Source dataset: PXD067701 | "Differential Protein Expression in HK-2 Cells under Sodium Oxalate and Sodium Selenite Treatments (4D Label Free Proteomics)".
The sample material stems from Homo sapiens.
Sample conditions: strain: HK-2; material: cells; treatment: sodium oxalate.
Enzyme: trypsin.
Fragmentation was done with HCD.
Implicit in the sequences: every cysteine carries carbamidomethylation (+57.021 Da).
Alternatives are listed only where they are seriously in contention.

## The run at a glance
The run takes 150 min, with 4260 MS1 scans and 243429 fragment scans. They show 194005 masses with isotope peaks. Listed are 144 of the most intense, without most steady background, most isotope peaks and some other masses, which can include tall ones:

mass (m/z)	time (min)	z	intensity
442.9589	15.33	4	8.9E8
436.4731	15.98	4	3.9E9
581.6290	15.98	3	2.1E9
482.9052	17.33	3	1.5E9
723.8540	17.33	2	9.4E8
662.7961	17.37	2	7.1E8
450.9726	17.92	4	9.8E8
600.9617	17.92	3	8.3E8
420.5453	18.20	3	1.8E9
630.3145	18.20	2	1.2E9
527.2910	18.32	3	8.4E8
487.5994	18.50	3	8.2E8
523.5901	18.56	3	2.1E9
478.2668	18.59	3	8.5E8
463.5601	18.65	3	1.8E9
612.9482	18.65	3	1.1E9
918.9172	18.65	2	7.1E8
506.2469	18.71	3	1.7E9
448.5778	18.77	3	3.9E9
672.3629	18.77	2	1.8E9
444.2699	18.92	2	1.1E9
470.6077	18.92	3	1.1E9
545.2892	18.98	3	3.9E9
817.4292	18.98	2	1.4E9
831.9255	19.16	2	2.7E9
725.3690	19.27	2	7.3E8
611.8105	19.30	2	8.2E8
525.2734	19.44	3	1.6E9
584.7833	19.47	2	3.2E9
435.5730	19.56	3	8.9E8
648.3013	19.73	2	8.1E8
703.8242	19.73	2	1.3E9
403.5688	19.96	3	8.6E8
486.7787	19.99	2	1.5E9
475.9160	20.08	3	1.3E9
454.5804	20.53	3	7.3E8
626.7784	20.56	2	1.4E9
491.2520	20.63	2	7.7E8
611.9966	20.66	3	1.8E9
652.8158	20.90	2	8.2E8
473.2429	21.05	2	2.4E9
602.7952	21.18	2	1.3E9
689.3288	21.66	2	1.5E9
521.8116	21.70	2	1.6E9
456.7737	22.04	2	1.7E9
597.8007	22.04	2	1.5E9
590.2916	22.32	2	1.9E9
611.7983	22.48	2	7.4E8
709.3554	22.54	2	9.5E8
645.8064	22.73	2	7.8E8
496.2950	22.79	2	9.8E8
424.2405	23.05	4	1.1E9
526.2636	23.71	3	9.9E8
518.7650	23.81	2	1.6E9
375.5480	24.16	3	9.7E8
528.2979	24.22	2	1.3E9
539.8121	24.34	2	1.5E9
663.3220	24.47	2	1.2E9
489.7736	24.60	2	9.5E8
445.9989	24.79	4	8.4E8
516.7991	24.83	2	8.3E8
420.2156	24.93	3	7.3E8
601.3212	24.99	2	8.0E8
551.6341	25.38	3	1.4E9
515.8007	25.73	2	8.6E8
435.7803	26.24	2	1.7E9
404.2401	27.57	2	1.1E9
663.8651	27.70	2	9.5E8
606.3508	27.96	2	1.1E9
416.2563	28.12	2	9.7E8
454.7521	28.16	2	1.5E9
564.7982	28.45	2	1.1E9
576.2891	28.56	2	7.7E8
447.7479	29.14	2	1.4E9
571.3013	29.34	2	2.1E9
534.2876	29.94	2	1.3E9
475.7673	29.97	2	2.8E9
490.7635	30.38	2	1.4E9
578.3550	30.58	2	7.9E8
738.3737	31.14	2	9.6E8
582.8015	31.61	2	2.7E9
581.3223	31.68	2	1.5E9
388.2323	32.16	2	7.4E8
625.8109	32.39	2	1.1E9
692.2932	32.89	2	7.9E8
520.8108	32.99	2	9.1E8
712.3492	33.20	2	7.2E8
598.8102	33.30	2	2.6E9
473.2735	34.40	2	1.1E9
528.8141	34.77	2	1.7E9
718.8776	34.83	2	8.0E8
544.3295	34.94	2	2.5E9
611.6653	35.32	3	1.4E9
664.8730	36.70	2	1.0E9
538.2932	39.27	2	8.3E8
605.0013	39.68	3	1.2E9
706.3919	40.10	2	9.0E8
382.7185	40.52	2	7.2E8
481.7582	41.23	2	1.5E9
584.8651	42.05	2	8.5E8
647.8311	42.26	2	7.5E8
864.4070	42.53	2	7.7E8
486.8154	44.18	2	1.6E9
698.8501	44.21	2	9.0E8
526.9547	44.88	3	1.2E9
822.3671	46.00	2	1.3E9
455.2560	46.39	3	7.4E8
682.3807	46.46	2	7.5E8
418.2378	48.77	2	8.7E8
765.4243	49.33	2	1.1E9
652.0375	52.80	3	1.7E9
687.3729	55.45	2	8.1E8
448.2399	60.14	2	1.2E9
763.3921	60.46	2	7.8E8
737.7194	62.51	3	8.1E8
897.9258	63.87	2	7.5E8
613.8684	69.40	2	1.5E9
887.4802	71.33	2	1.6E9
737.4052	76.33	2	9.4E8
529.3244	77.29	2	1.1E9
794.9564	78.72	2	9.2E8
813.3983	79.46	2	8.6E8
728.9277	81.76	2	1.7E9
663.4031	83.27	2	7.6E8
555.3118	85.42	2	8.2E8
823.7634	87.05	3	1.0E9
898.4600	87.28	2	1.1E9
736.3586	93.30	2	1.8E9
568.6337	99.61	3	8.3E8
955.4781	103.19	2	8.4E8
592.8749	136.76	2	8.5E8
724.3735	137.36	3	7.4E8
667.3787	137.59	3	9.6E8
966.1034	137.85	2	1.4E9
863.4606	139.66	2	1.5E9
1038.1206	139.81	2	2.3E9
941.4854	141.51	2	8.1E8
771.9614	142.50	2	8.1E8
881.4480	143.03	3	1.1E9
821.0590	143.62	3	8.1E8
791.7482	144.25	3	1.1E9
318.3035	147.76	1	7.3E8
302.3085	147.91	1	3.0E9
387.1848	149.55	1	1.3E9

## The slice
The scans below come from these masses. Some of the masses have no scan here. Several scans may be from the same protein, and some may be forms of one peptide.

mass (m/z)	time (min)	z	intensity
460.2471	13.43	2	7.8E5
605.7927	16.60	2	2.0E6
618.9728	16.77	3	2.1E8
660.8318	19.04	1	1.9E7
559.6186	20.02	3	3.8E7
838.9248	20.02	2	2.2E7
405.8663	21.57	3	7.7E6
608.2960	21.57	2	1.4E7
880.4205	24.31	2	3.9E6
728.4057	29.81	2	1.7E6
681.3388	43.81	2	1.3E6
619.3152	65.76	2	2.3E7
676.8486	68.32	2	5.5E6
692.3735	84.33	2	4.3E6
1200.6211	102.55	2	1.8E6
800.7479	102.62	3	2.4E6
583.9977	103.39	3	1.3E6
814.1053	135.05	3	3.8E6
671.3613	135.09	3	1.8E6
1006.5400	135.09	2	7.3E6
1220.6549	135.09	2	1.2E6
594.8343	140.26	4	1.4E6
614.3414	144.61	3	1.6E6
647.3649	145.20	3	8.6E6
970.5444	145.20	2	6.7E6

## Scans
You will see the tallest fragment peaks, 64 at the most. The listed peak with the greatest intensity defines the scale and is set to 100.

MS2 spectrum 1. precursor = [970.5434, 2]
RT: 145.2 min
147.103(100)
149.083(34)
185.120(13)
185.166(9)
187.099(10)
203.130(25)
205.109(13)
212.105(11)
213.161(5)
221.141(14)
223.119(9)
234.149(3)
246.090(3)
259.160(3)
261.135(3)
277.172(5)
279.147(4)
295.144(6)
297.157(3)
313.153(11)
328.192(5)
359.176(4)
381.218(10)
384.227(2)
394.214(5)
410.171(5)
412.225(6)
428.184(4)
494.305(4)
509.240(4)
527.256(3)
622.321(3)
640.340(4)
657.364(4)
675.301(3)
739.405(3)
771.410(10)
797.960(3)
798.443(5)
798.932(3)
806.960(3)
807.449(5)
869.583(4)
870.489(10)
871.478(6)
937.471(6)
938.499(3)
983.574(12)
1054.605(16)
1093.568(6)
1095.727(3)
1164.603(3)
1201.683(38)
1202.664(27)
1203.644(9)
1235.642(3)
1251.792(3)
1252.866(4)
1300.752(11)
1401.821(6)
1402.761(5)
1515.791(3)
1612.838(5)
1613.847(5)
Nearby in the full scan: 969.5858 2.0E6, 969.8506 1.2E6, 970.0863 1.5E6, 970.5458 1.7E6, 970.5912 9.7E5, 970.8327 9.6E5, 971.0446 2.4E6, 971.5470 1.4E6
Top candidate: VLDPNTVFALVNYISFK (99%)
Marked peaks: 185.166 a2; 213.161 b2; 295.144 int. PNT-H2O; 313.153 int. PNT; 328.192 b3; 381.218 y3; 412.225 int. PNTV; 428.184 int. DPNT; 494.305 y4; 622.321 b6-H2O; 640.340 b6; 657.364 y5; 739.405 b7; 771.410 y6; 797.960 y14-H2O++; 798.443 y14-NH3++; 806.960 y14++; 870.489 y7; 983.574 y8; 1054.605 y9; 1201.683 y10; 1300.752 y11; 1401.821 y12

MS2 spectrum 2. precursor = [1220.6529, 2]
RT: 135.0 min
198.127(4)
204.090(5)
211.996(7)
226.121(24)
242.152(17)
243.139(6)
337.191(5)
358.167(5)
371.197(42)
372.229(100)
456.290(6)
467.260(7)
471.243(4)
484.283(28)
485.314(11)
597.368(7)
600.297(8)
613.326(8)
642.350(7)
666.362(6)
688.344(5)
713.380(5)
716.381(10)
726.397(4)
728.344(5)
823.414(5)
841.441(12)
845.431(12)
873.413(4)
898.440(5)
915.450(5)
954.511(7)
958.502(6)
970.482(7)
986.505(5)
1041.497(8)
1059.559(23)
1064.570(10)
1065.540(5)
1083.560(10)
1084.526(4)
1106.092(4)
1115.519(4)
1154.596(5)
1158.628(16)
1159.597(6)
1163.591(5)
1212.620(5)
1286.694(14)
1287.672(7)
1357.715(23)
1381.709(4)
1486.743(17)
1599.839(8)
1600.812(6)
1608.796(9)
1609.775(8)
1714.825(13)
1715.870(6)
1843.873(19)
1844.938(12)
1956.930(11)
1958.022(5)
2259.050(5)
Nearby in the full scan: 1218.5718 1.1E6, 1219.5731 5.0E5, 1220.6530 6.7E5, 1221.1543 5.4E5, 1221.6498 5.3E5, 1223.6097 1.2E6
Top candidate: IQEIIEDLEAQVTLECAIPQK (99%)
Marked peaks: 198.127 int. PQ-CO; 226.121 int. PQ; 242.152 b2; 371.197 b3; 372.229 y3; 467.260 b4-NH3; 484.283 b4; 485.314 y4; 597.368 b5; 716.381 y6; 726.397 b6; 823.414 b7-H2O; 841.441 b7; 845.431 y7; 954.511 b8; 958.502 y8; 970.482 y17-NH3++; 1059.559 y9; 1065.540 b9-H2O; 1083.560 b9; 1154.596 b10; 1158.628 y10; 1286.694 y11; 1357.715 y12; 1381.709 b12; 1486.743 y13; 1599.839 y14

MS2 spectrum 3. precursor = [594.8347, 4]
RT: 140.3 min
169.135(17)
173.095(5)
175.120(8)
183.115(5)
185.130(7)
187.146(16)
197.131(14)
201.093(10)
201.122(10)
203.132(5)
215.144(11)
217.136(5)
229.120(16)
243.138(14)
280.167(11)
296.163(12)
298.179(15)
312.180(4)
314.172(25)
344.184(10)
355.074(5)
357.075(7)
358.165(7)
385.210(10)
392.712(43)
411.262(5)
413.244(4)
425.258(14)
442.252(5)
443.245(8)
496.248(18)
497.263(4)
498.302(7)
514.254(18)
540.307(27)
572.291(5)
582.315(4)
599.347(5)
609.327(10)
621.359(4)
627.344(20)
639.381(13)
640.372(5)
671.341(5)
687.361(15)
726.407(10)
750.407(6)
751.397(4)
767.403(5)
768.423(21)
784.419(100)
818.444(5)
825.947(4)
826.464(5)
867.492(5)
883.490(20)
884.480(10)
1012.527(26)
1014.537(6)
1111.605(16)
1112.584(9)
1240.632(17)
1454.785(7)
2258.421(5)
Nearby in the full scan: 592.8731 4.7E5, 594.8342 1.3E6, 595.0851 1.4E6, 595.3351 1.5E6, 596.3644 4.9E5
Top candidate: EALEALVPVTIEVEVPFDLHR (99%)
Marked peaks: 169.135 int. VP-CO; 173.095 a2; 175.120 y1; 185.130 int. AL; 197.131 int. VP; 229.120 int. EV; 243.138 int. LE; 280.167 int. PVT-H2O; 296.163 b3-H2O; 298.179 int. PVT; 312.180 y2; 314.172 b3; 344.184 y5++; 358.165 int. EVE; 385.210 int. ALEA; 392.712 y6++; 411.262 int. PVTI; 413.244 int. EALV; 425.258 y3; 442.252 y7++; 496.248 b5-H2O; 514.254 b5; 540.307 int. PVTIE; 599.347 a6; 609.327 b6-H2O; 627.344 b6; 687.361 y5; 726.407 b7; 767.403 y6-NH3; 768.423 y13-H2O++; 784.419 y6; 825.947 y14++; 883.490 y7; 1012.527 y8; 1111.605 y9; 1240.632 y10; 1454.785 y12

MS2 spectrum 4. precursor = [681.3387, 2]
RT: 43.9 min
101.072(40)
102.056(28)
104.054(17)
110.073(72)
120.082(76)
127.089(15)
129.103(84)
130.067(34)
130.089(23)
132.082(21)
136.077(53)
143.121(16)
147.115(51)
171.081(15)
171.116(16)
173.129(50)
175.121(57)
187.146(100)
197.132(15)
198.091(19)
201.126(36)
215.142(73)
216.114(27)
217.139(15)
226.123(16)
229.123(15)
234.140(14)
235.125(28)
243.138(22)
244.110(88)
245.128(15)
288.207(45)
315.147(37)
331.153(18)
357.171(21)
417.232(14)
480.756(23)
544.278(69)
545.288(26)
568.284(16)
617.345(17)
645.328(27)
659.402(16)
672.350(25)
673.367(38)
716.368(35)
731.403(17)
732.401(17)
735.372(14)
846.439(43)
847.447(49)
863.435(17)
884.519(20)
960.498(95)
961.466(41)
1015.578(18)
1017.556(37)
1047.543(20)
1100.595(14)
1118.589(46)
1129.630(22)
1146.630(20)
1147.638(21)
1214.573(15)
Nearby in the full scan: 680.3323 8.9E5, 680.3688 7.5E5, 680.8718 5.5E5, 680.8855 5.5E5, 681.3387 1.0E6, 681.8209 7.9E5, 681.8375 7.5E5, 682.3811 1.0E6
Top candidate: GWASPFATPDQGK (99%)
Marked peaks: 101.072 immonium Q; 120.082 immonium F; 129.103 y1-H2O; 130.089 y1-NH3; 147.115 y1; 216.114 a2; 244.110 b2; 315.147 b3; 480.756 y9++; 544.278 y5; 645.328 y6; 716.368 y7; 863.435 y8; 960.498 y9; 1047.543 y10

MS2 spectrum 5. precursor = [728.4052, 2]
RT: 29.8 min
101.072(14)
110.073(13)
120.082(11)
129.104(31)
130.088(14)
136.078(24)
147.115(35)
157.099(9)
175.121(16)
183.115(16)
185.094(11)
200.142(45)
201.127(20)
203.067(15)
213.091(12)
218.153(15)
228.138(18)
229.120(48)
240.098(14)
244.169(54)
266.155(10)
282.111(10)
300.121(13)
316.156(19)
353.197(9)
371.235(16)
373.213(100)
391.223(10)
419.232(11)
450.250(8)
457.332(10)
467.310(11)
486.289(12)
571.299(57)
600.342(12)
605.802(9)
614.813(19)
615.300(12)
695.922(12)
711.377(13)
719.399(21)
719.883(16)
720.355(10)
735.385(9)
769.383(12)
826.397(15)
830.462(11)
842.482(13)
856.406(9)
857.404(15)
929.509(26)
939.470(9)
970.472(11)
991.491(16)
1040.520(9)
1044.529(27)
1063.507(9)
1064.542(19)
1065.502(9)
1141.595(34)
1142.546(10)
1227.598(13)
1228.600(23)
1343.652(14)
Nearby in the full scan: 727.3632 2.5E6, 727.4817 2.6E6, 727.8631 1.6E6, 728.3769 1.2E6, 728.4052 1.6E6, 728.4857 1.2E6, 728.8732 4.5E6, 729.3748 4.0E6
Top candidate: QQLQQAEEALVAK (80%)
Marked peaks: 101.072 a1; 129.104 y1-H2O; 130.088 y1-NH3; 147.115 y1; 200.142 y2-H2O; 201.127 y2-NH3; 218.153 y2; 240.098 b2-NH3; 600.342 y11++; 719.399 precursor-H2O++; 719.883 precursor-NH3++; 830.462 y8

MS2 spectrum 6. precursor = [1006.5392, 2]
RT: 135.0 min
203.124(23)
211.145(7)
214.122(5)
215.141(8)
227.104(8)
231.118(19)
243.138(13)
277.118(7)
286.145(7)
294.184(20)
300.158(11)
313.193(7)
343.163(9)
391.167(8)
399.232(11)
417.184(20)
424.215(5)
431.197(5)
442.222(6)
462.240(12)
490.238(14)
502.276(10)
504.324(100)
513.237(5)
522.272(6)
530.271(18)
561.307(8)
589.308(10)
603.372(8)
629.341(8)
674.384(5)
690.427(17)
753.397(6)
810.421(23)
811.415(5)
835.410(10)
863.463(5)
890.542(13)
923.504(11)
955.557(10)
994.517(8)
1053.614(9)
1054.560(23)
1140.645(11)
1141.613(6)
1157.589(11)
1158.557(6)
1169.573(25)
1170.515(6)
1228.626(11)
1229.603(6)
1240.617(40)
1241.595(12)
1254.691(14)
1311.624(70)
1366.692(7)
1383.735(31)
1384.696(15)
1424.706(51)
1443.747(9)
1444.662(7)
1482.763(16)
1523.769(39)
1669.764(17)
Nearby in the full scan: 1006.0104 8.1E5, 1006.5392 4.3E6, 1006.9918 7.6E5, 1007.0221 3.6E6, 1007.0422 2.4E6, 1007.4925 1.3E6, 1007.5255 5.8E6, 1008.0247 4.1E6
Top candidate: MVADLVENSYSISVPIFK (99%)
Marked peaks: 203.124 a2; 231.118 b2; 286.145 int. VAD; 294.184 y2; 300.158 int. ADL; 343.163 int. VEN; 417.184 b4; 502.276 a5; 504.324 y4; 530.271 b5; 629.341 b6; 690.427 y6; 890.542 y8; 1053.614 y9; 1140.645 y10; 1254.691 y11; 1366.692 y12-NH3; 1383.735 y12
Probable second peptide in the scan: FEGGVVIAADMLGSYGSLAR [z=2] - 391.167 b4; 490.238 b5; 589.308 b6; 753.397 y7; 810.421 y8; 923.504 y9; 1169.573 y11; 1240.617 y12

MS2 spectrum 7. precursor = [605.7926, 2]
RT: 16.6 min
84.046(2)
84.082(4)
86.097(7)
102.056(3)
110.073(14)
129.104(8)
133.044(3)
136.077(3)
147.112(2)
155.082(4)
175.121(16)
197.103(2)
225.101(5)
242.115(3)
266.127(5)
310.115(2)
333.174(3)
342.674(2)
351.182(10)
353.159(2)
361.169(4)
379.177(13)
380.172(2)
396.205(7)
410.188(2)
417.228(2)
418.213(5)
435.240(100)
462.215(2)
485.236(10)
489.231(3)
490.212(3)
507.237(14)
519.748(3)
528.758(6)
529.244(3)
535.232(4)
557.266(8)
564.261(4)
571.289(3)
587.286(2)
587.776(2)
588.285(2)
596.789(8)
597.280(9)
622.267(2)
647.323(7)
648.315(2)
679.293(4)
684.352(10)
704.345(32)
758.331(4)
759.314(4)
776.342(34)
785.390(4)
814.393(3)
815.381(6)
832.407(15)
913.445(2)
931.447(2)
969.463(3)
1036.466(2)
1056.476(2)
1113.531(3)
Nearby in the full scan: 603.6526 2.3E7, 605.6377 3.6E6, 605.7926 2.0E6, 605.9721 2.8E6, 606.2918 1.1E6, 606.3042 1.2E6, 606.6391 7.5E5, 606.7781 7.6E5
Top candidate: PGSHQGPDPYR (99%)
Marked peaks: 84.046 immonium Q-NH3; 110.073 immonium H; 136.077 immonium Y; 155.082 b2; 175.121 y1; 225.101 int. SH; 242.115 b3; 266.127 int. HQ; 351.182 a4; 353.159 int. SHQ; 361.169 b4-H2O; 379.177 b4; 417.228 y3-H2O; 418.213 y3-NH3; 435.240 y3; 485.236 y8++; 489.231 b5-H2O; 490.212 b5-NH3; 507.237 b5; 519.748 y9-H2O++; 528.758 y9++; 557.266 y10++; 564.261 b6; 596.789 precursor-H2O++; 597.280 precursor-NH3++; 647.323 y5; 704.345 y6; 758.331 b8-H2O; 759.314 b8-NH3; 776.342 b8; 814.393 y7-H2O; 815.381 y7-NH3; 832.407 y7; 969.463 y8; 1036.466 b10; 1113.531 y10

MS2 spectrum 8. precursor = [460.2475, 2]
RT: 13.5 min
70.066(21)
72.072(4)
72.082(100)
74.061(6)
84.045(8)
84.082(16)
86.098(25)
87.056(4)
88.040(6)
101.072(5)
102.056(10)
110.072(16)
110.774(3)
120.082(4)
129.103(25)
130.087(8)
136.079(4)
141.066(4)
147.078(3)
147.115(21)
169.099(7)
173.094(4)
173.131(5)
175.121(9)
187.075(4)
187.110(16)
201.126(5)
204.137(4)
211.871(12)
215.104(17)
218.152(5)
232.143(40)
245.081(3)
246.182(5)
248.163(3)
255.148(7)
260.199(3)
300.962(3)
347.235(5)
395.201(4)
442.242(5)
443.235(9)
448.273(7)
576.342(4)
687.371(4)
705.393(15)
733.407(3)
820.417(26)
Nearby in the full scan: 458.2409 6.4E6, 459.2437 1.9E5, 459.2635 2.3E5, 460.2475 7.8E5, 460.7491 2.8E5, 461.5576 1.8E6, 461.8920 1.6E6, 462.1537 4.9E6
Top candidate: VDEQTTVK (99%)
Marked peaks: 72.082 immonium V; 74.061 immonium T; 84.045 immonium E-H2O; 84.082 immonium K-NH3; 88.040 immonium D; 101.072 immonium Q; 102.056 immonium E; 129.103 y1-H2O; 130.087 y1-NH3; 147.115 y1; 173.131 int. TV-CO; 187.110 a2; 201.126 int. TV; 215.104 b2; 245.081 int. DE; 246.182 y2; 347.235 y3; 448.273 y4; 576.342 y5; 687.371 y6-H2O; 705.393 y6; 820.417 y7

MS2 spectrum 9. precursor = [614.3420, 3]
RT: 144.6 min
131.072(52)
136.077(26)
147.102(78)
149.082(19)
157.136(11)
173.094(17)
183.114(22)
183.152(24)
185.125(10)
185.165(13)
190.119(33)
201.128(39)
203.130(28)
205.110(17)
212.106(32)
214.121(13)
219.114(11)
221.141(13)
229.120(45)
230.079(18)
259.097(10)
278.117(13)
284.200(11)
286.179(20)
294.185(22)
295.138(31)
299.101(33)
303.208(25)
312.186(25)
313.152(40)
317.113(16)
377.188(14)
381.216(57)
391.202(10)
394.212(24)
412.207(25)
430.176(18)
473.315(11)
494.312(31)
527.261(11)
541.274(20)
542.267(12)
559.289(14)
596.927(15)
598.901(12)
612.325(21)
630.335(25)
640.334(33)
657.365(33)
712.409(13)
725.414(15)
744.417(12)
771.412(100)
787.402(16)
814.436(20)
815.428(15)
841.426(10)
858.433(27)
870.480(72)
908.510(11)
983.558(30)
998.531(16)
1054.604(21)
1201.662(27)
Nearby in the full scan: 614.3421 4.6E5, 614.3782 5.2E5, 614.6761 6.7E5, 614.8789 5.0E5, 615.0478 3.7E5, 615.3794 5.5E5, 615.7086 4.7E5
Relative to scan 1, the neutral mass is about 99.07 Da lighter. The peaks in common include scan 1's y3, y5, y6, y7, y8, y9 and y10. Moved by the same mass: scan 1's b3 to 229.120 (b2 here), b6 to 541.274 (b5 here), b7 to 640.334 (b6 here).
Top candidate: LDPNTVFALVNYISFK (99%)
Marked peaks: 136.077 immonium Y; 201.128 a2; 229.120 b2; 284.200 int. ALV; 294.185 y2; 313.152 int. PNT; 381.216 y3; 391.202 int. NYI; 541.274 b5; 559.289 int. PNTVF; 640.334 b6; 657.365 y5; 771.412 y6; 787.402 b7; 841.426 b8-NH3; 858.433 b8; 870.480 y7; 983.558 y8; 1054.604 y9; 1201.662 y10

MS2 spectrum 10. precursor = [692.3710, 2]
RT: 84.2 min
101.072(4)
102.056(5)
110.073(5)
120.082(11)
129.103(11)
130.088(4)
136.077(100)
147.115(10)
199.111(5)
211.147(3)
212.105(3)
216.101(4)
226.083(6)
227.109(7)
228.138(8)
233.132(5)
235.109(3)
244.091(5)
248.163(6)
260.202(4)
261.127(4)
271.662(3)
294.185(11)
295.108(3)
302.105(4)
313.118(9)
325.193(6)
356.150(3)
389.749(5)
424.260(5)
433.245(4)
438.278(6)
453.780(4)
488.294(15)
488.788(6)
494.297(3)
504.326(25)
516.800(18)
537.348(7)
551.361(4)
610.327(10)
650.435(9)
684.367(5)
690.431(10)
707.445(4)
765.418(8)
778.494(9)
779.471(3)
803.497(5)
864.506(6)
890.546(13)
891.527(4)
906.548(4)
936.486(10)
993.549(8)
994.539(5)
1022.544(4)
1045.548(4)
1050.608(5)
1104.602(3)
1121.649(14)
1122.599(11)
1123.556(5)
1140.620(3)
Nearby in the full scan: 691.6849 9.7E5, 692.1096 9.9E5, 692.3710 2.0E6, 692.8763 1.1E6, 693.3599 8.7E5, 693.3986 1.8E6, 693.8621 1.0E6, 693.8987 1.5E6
Against scan 6, the neutral mass is about 628.34 Da lighter. The peaks in common include that scan's y2, y4, y6, y8 and y10.
Top candidate: ENSYSISVPIFK (99%)
Marked peaks: 102.056 a1; 120.082 immonium F; 129.103 y1-H2O; 130.088 y1-NH3; 136.077 immonium Y; 147.115 y1; 211.147 int. PI; 216.101 a2; 226.083 b2-H2O; 244.091 b2; 294.185 y2; 313.118 b3-H2O; 504.326 y4; 690.431 y6; 803.497 y7; 890.546 y8; 1140.620 y10

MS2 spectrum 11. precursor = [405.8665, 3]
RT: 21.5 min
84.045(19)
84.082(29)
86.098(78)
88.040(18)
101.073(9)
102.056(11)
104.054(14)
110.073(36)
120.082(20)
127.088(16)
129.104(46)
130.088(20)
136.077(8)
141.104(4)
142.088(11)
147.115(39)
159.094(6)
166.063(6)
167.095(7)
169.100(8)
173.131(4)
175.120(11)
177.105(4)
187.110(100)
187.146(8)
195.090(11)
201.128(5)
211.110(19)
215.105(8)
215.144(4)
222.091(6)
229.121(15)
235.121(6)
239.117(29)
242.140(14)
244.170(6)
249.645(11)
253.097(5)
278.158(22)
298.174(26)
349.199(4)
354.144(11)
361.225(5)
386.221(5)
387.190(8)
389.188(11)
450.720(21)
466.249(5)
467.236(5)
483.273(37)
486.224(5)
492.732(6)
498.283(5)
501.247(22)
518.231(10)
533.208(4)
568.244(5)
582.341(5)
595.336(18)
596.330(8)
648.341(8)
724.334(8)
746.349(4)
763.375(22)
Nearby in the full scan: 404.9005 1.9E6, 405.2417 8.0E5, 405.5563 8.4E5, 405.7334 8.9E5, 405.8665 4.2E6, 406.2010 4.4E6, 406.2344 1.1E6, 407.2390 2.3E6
Top candidate: DVTHDLQEMK (99%)
Marked peaks: 84.045 immonium E-H2O; 84.082 immonium K-NH3; 86.098 immonium L/I; 88.040 a1; 101.073 immonium Q; 102.056 immonium E; 104.054 immonium M; 110.073 immonium H; 129.104 y1-H2O; 130.088 y1-NH3; 147.115 y1; 173.131 int. VT-CO; 187.110 a2; 201.128 int. VT; 215.105 b2; 229.121 int. DL; 239.117 int. TH; 253.097 int. HD; 278.158 y2; 354.144 int. THD; 389.188 y3-H2O; 450.720 y7++; 486.224 int. DLQE; 492.732 y8-NH3++; 501.247 y8++; 518.231 y4-NH3; 568.244 b5; 648.341 y5; 746.349 y6-NH3; 763.375 y6

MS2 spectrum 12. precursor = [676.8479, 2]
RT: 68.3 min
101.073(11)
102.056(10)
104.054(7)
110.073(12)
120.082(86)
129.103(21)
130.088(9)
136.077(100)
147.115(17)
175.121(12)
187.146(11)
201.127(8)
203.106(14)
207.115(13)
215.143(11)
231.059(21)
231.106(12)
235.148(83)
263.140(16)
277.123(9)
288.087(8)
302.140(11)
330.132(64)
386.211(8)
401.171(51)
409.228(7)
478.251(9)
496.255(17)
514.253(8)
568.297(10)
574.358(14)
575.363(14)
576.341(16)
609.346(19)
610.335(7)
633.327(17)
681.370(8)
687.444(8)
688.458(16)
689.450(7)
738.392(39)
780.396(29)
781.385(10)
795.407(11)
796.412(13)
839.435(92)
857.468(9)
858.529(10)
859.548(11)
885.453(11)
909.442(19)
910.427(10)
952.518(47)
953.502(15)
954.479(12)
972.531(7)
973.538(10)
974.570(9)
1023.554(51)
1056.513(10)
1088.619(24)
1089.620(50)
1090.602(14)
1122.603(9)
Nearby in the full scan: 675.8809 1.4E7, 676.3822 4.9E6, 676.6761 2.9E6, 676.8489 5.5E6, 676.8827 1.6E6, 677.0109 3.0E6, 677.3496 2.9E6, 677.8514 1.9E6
Top candidate: DDVAITELSFSR (99%)
Marked peaks: 102.056 immonium E; 120.082 immonium F; 175.121 y1; 231.059 b2; 302.140 a3; 330.132 b3; 401.171 b4; 409.228 y3; 478.251 y4-H2O; 496.255 y4; 514.253 b5; 609.346 y5; 610.335 y11-H2O++; 738.392 y6; 839.435 y7; 952.518 y8; 1023.554 y9; 1122.603 y10

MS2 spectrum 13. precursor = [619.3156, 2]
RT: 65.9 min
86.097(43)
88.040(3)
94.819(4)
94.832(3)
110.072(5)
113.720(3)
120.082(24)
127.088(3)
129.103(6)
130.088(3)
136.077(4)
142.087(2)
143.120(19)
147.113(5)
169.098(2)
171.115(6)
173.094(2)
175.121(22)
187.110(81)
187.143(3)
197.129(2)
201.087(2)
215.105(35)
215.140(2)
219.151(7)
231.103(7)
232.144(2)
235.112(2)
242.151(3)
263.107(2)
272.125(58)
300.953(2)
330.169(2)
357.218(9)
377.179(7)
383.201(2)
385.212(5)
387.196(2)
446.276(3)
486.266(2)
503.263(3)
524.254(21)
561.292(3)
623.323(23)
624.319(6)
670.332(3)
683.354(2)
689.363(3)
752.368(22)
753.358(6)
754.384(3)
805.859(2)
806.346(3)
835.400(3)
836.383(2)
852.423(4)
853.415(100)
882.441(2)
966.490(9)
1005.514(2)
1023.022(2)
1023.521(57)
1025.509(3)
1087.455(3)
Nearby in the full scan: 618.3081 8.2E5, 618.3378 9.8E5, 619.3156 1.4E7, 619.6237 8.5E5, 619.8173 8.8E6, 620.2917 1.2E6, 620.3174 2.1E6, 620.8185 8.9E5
Top candidate: DVGITEVFSDR (99%)
Marked peaks: 86.097 immonium L/I; 88.040 a1; 120.082 immonium F; 143.120 int. GI-CO; 171.115 int. GI; 175.121 y1; 187.110 a2; 197.129 int. IT-H2O; 215.105 b2; 215.140 int. IT; 235.112 int. FS; 272.125 b3; 330.169 int. TEV; 357.218 a4; 377.179 y3; 385.212 b4; 486.266 b5; 503.263 y9-H2O++; 524.254 y4; 623.323 y5; 752.368 y6; 835.400 y7-H2O; 836.383 y7-NH3; 853.415 y7; 966.490 y8; 1005.514 y9-H2O; 1023.521 y9

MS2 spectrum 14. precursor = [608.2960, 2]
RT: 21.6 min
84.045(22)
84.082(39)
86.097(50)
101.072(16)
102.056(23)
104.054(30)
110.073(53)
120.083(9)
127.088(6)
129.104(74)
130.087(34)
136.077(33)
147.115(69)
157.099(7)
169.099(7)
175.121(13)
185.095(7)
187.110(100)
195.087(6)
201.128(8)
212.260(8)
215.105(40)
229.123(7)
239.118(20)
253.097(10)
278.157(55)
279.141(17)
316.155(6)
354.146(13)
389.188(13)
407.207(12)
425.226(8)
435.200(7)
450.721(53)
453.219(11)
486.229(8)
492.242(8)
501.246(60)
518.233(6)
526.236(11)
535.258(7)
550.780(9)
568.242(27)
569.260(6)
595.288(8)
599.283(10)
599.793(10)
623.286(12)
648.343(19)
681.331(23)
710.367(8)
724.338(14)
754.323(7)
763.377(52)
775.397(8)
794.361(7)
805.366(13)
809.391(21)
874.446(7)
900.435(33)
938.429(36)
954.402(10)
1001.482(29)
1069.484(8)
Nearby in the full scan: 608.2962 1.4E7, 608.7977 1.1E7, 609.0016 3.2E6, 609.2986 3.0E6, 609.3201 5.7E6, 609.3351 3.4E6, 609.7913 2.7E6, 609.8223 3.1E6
Same neutral mass as scan 11, at another charge and at about the same time. Recurring here: scan 11's b2, b5, y1, y2, y5, y6, y7++ and y8++.
Top candidate: DVTHDLQEMK (99%)
Marked peaks: 84.045 immonium E-H2O; 84.082 immonium K-NH3; 86.097 immonium L/I; 101.072 immonium Q; 102.056 immonium E; 104.054 immonium M; 110.073 immonium H; 129.104 y1-H2O; 130.087 y1-NH3; 147.115 y1; 187.110 a2; 201.128 int. VT; 215.105 b2; 229.123 int. DL; 239.118 int. TH; 253.097 int. HD; 278.157 y2; 316.155 b3; 354.146 int. THD; 389.188 y3-H2O; 435.200 b4-H2O; 450.721 y7++; 453.219 b4; 492.242 y8-H2O++; 501.246 y8++; 518.233 y4-NH3; 526.236 b9-H2O++; 535.258 y4; 550.780 y9++; 568.242 b5; 599.283 precursor-H2O++; 648.343 y5; 681.331 b6; 763.377 y6; 809.391 b7; 900.435 y7; 938.429 b8; 1001.482 y8; 1069.484 b9

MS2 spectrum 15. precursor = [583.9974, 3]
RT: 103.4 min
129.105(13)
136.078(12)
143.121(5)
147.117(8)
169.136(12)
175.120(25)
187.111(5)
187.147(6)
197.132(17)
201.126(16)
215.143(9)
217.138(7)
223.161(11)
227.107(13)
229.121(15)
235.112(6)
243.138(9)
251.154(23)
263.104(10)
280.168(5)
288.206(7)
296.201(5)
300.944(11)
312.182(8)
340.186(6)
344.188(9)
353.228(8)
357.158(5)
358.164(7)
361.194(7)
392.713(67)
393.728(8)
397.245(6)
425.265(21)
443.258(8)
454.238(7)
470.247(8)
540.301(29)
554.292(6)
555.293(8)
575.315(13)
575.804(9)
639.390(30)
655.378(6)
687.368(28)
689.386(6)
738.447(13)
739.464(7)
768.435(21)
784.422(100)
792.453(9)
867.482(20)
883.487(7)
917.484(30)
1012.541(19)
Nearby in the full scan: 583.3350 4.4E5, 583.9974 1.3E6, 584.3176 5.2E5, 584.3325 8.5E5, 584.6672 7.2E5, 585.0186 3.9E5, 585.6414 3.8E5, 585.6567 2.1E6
Compared with scan 3, this peptide measures about 626.34 Da lighter. Shared peaks include that scan's y2, y3, y5, y5++, y6, y6++, y7 and y8.
Top candidate: VPVTIEVEVPFDLHR (99%)
Marked peaks: 169.136 a2; 175.120 y1; 187.147 int. TI-CO; 197.132 b2; 201.126 int. VT; 215.143 int. TI; 229.121 int. EV; 235.112 int. FD-CO; 243.138 int. IE; 251.154 int. LH; 263.104 int. FD; 296.201 b3; 312.182 y2; 344.188 y5++; 358.164 int. EVE; 392.713 y6++; 397.245 b4; 425.265 y3; 443.258 int. VTIE; 540.301 y4; 639.390 b6; 687.368 y5; 738.447 b7; 768.435 y13-H2O++; 784.422 y6; 867.482 b8; 883.487 y7; 1012.541 y8

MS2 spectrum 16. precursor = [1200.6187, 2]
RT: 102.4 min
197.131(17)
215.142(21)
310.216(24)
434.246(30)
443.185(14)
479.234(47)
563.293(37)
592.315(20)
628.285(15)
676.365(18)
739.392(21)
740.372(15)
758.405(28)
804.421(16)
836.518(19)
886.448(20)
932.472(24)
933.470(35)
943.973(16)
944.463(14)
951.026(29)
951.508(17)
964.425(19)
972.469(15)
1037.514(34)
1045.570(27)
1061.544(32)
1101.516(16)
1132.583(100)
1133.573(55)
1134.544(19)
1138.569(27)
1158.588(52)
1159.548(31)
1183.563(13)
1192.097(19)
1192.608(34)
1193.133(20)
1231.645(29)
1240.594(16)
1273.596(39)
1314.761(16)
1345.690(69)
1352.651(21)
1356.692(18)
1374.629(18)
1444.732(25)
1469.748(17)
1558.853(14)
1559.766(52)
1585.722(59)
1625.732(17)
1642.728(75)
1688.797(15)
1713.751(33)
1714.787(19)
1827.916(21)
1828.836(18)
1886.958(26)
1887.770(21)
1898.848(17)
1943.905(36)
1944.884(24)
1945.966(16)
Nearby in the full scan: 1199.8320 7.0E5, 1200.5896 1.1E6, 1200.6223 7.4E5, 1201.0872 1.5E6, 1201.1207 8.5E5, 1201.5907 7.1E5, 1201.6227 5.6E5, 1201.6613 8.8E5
Top candidate: ITLEGPTEDVNVAQEQIEGMVK (99%)
Marked peaks: 197.131 b2-H2O; 215.142 b2; 310.216 b3-H2O; 434.246 y4; 563.293 y5; 676.365 y6; 804.421 y7; 886.448 y16-H2O++; 933.470 y8; 943.973 y17++; 972.469 y18++; 1037.514 b10-H2O; 1061.544 y9; 1132.583 y10; 1192.097 precursor-NH3++; 1192.608 precursor-NH3++ isotope; 1231.645 y11; 1345.690 y12; 1444.732 y13; 1559.766 y14; 1688.797 y15; 1943.905 y18

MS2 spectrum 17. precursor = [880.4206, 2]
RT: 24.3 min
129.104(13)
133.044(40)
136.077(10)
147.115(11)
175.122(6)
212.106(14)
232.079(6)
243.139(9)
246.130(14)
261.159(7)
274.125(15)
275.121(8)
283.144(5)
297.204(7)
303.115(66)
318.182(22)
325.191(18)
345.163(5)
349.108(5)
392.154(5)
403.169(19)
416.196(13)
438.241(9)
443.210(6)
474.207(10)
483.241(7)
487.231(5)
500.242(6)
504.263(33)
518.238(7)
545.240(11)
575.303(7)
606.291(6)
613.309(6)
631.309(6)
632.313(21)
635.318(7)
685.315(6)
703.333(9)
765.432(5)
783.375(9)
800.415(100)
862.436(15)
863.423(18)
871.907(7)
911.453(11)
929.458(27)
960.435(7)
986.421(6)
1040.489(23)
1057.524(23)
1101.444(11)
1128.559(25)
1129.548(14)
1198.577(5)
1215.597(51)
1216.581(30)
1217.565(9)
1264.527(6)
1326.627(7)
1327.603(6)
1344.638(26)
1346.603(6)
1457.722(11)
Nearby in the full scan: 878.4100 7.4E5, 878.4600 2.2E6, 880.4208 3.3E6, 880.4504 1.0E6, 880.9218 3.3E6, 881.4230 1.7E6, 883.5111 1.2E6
Top candidate: AACLESAQEPAGAWGNK (99%)
Marked peaks: 129.104 y1-H2O; 133.044 immonium C(cam); 147.115 y1; 232.079 int. AC; 243.139 int. LE; 246.130 int. CL-CO; 261.159 y2; 274.125 int. CL; 275.121 a3; 303.115 b3; 318.182 y3; 345.163 int. ACL; 403.169 int. CLE; 416.196 b4; 474.207 int. ACLE; 483.241 int. PAGAW; 487.231 y4-NH3; 504.263 y4; 545.240 b5; 575.303 y5; 632.313 y6; 685.315 b7-H2O; 783.375 y8-NH3; 800.415 y8; 871.907 precursor-NH3++; 911.453 y9-H2O; 929.458 y9; 960.435 b9; 1040.489 y10-NH3; 1057.524 y10; 1128.559 y11; 1198.577 y12-NH3; 1215.597 y12; 1326.627 y13-H2O; 1327.603 y13-NH3; 1344.638 y13; 1457.722 y14

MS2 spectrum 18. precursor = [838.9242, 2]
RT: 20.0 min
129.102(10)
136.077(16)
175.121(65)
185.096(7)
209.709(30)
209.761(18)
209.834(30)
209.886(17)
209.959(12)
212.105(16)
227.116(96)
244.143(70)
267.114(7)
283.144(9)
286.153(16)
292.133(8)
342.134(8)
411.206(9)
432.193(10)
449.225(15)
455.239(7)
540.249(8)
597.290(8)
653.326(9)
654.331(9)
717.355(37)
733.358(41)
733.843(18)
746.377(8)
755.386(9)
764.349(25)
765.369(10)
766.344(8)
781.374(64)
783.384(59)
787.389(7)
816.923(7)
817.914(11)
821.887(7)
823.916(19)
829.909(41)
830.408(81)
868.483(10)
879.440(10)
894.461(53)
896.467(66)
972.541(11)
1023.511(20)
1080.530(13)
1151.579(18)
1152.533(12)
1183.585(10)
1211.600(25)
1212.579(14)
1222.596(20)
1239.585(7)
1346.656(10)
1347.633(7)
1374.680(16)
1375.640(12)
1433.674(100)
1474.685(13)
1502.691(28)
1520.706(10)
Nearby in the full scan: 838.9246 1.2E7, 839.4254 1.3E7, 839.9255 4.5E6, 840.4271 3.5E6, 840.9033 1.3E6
Top candidate: SRPNAQELPSMYQR (99%)
Marked peaks: 136.077 immonium Y; 175.121 y1; 185.096 int. PS; 212.105 int. PN; 227.116 b2-NH3; 244.143 b2; 283.144 int. PNA; 286.153 y2-NH3; 292.133 int. YQ; 411.206 int. PNAQ; 449.225 y3-NH3; 455.239 b4; 540.249 int. PNAQE; 597.290 y4; 654.331 b6; 717.355 y12++; 755.386 a7; 764.349 y6-NH3; 765.369 b7-H2O; 766.344 b7-NH3; 781.374 y6; 783.384 b7; 829.909 precursor-H2O++; 830.408 precursor-NH3++; 879.440 b8-NH3; 894.461 y7; 896.467 b8; 1023.511 y8; 1151.579 y9; 1211.600 b11; 1222.596 y10; 1374.680 b12; 1433.674 y12; 1502.691 b13

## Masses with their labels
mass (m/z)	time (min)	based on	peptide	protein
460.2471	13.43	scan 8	VDEQTTVK	SERPINA1 of Bos taurus, a contaminant
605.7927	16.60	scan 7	PGSHQGPDPYR	TMEM205
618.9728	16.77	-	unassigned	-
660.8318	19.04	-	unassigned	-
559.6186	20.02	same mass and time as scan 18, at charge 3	SRPNAQELPSMYQR	PHB2
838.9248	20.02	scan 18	SRPNAQELPSMYQR	PHB2
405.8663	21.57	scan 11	DVTHDLQEMK	SLC2A1
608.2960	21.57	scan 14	DVTHDLQEMK	SLC2A1
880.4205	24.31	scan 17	AACLESAQEPAGAWGNK	HDLBP
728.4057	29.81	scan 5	QQLQQAEEALVAK (uncertain)	IKBKG, if the peptide is right
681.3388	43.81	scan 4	GWASPFATPDQGK	ZDHHC3
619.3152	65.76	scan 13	DVGITEVFSDR	SERPINA1 of Bos taurus, a contaminant
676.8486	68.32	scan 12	DDVAITELSFSR	PHB2
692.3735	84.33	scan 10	ENSYSISVPIFK	HDLBP
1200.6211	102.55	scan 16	ITLEGPTEDVNVAQEQIEGMVK	HDLBP
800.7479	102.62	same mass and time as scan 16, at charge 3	ITLEGPTEDVNVAQEQIEGMVK	HDLBP
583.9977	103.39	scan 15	VPVTIEVEVPFDLHR	HDLBP
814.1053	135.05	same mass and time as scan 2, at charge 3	IQEIIEDLEAQVTLECAIPQK	HDLBP
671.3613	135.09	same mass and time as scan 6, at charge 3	MVADLVENSYSISVPIFK	HDLBP
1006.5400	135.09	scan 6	MVADLVENSYSISVPIFK	HDLBP
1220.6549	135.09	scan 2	IQEIIEDLEAQVTLECAIPQK	HDLBP
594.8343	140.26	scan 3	EALEALVPVTIEVEVPFDLHR	HDLBP
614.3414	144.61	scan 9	LDPNTVFALVNYISFK	SERPINA1 of Bos taurus, a contaminant
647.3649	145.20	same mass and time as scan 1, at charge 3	VLDPNTVFALVNYISFK	SERPINA1 of Bos taurus, a contaminant
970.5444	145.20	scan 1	VLDPNTVFALVNYISFK	SERPINA1 of Bos taurus, a contaminant

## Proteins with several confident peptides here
- Scans 1, 8, 9 and 13: 4 peptides of Alpha-1-antiproteinase (SERPINA1, P34955, Bos taurus), a common contaminant. These scans cover residues 197-213, 232-239 and 327-337 of its 416 residues.
- Scans 2, 3, 6, 10, 15, 16 and 17: 7 peptides of Vigilin (HDLBP, Q00341). These scans cover residues 51-67, 408-429, 573-590, 863-883 and 965-985 of its 1268 residues.
- Scans 12 and 18: 2 peptides of Prohibitin-2 (PHB2, Q99623). These scans cover residues 110-123 and 180-191 of its 299 residues.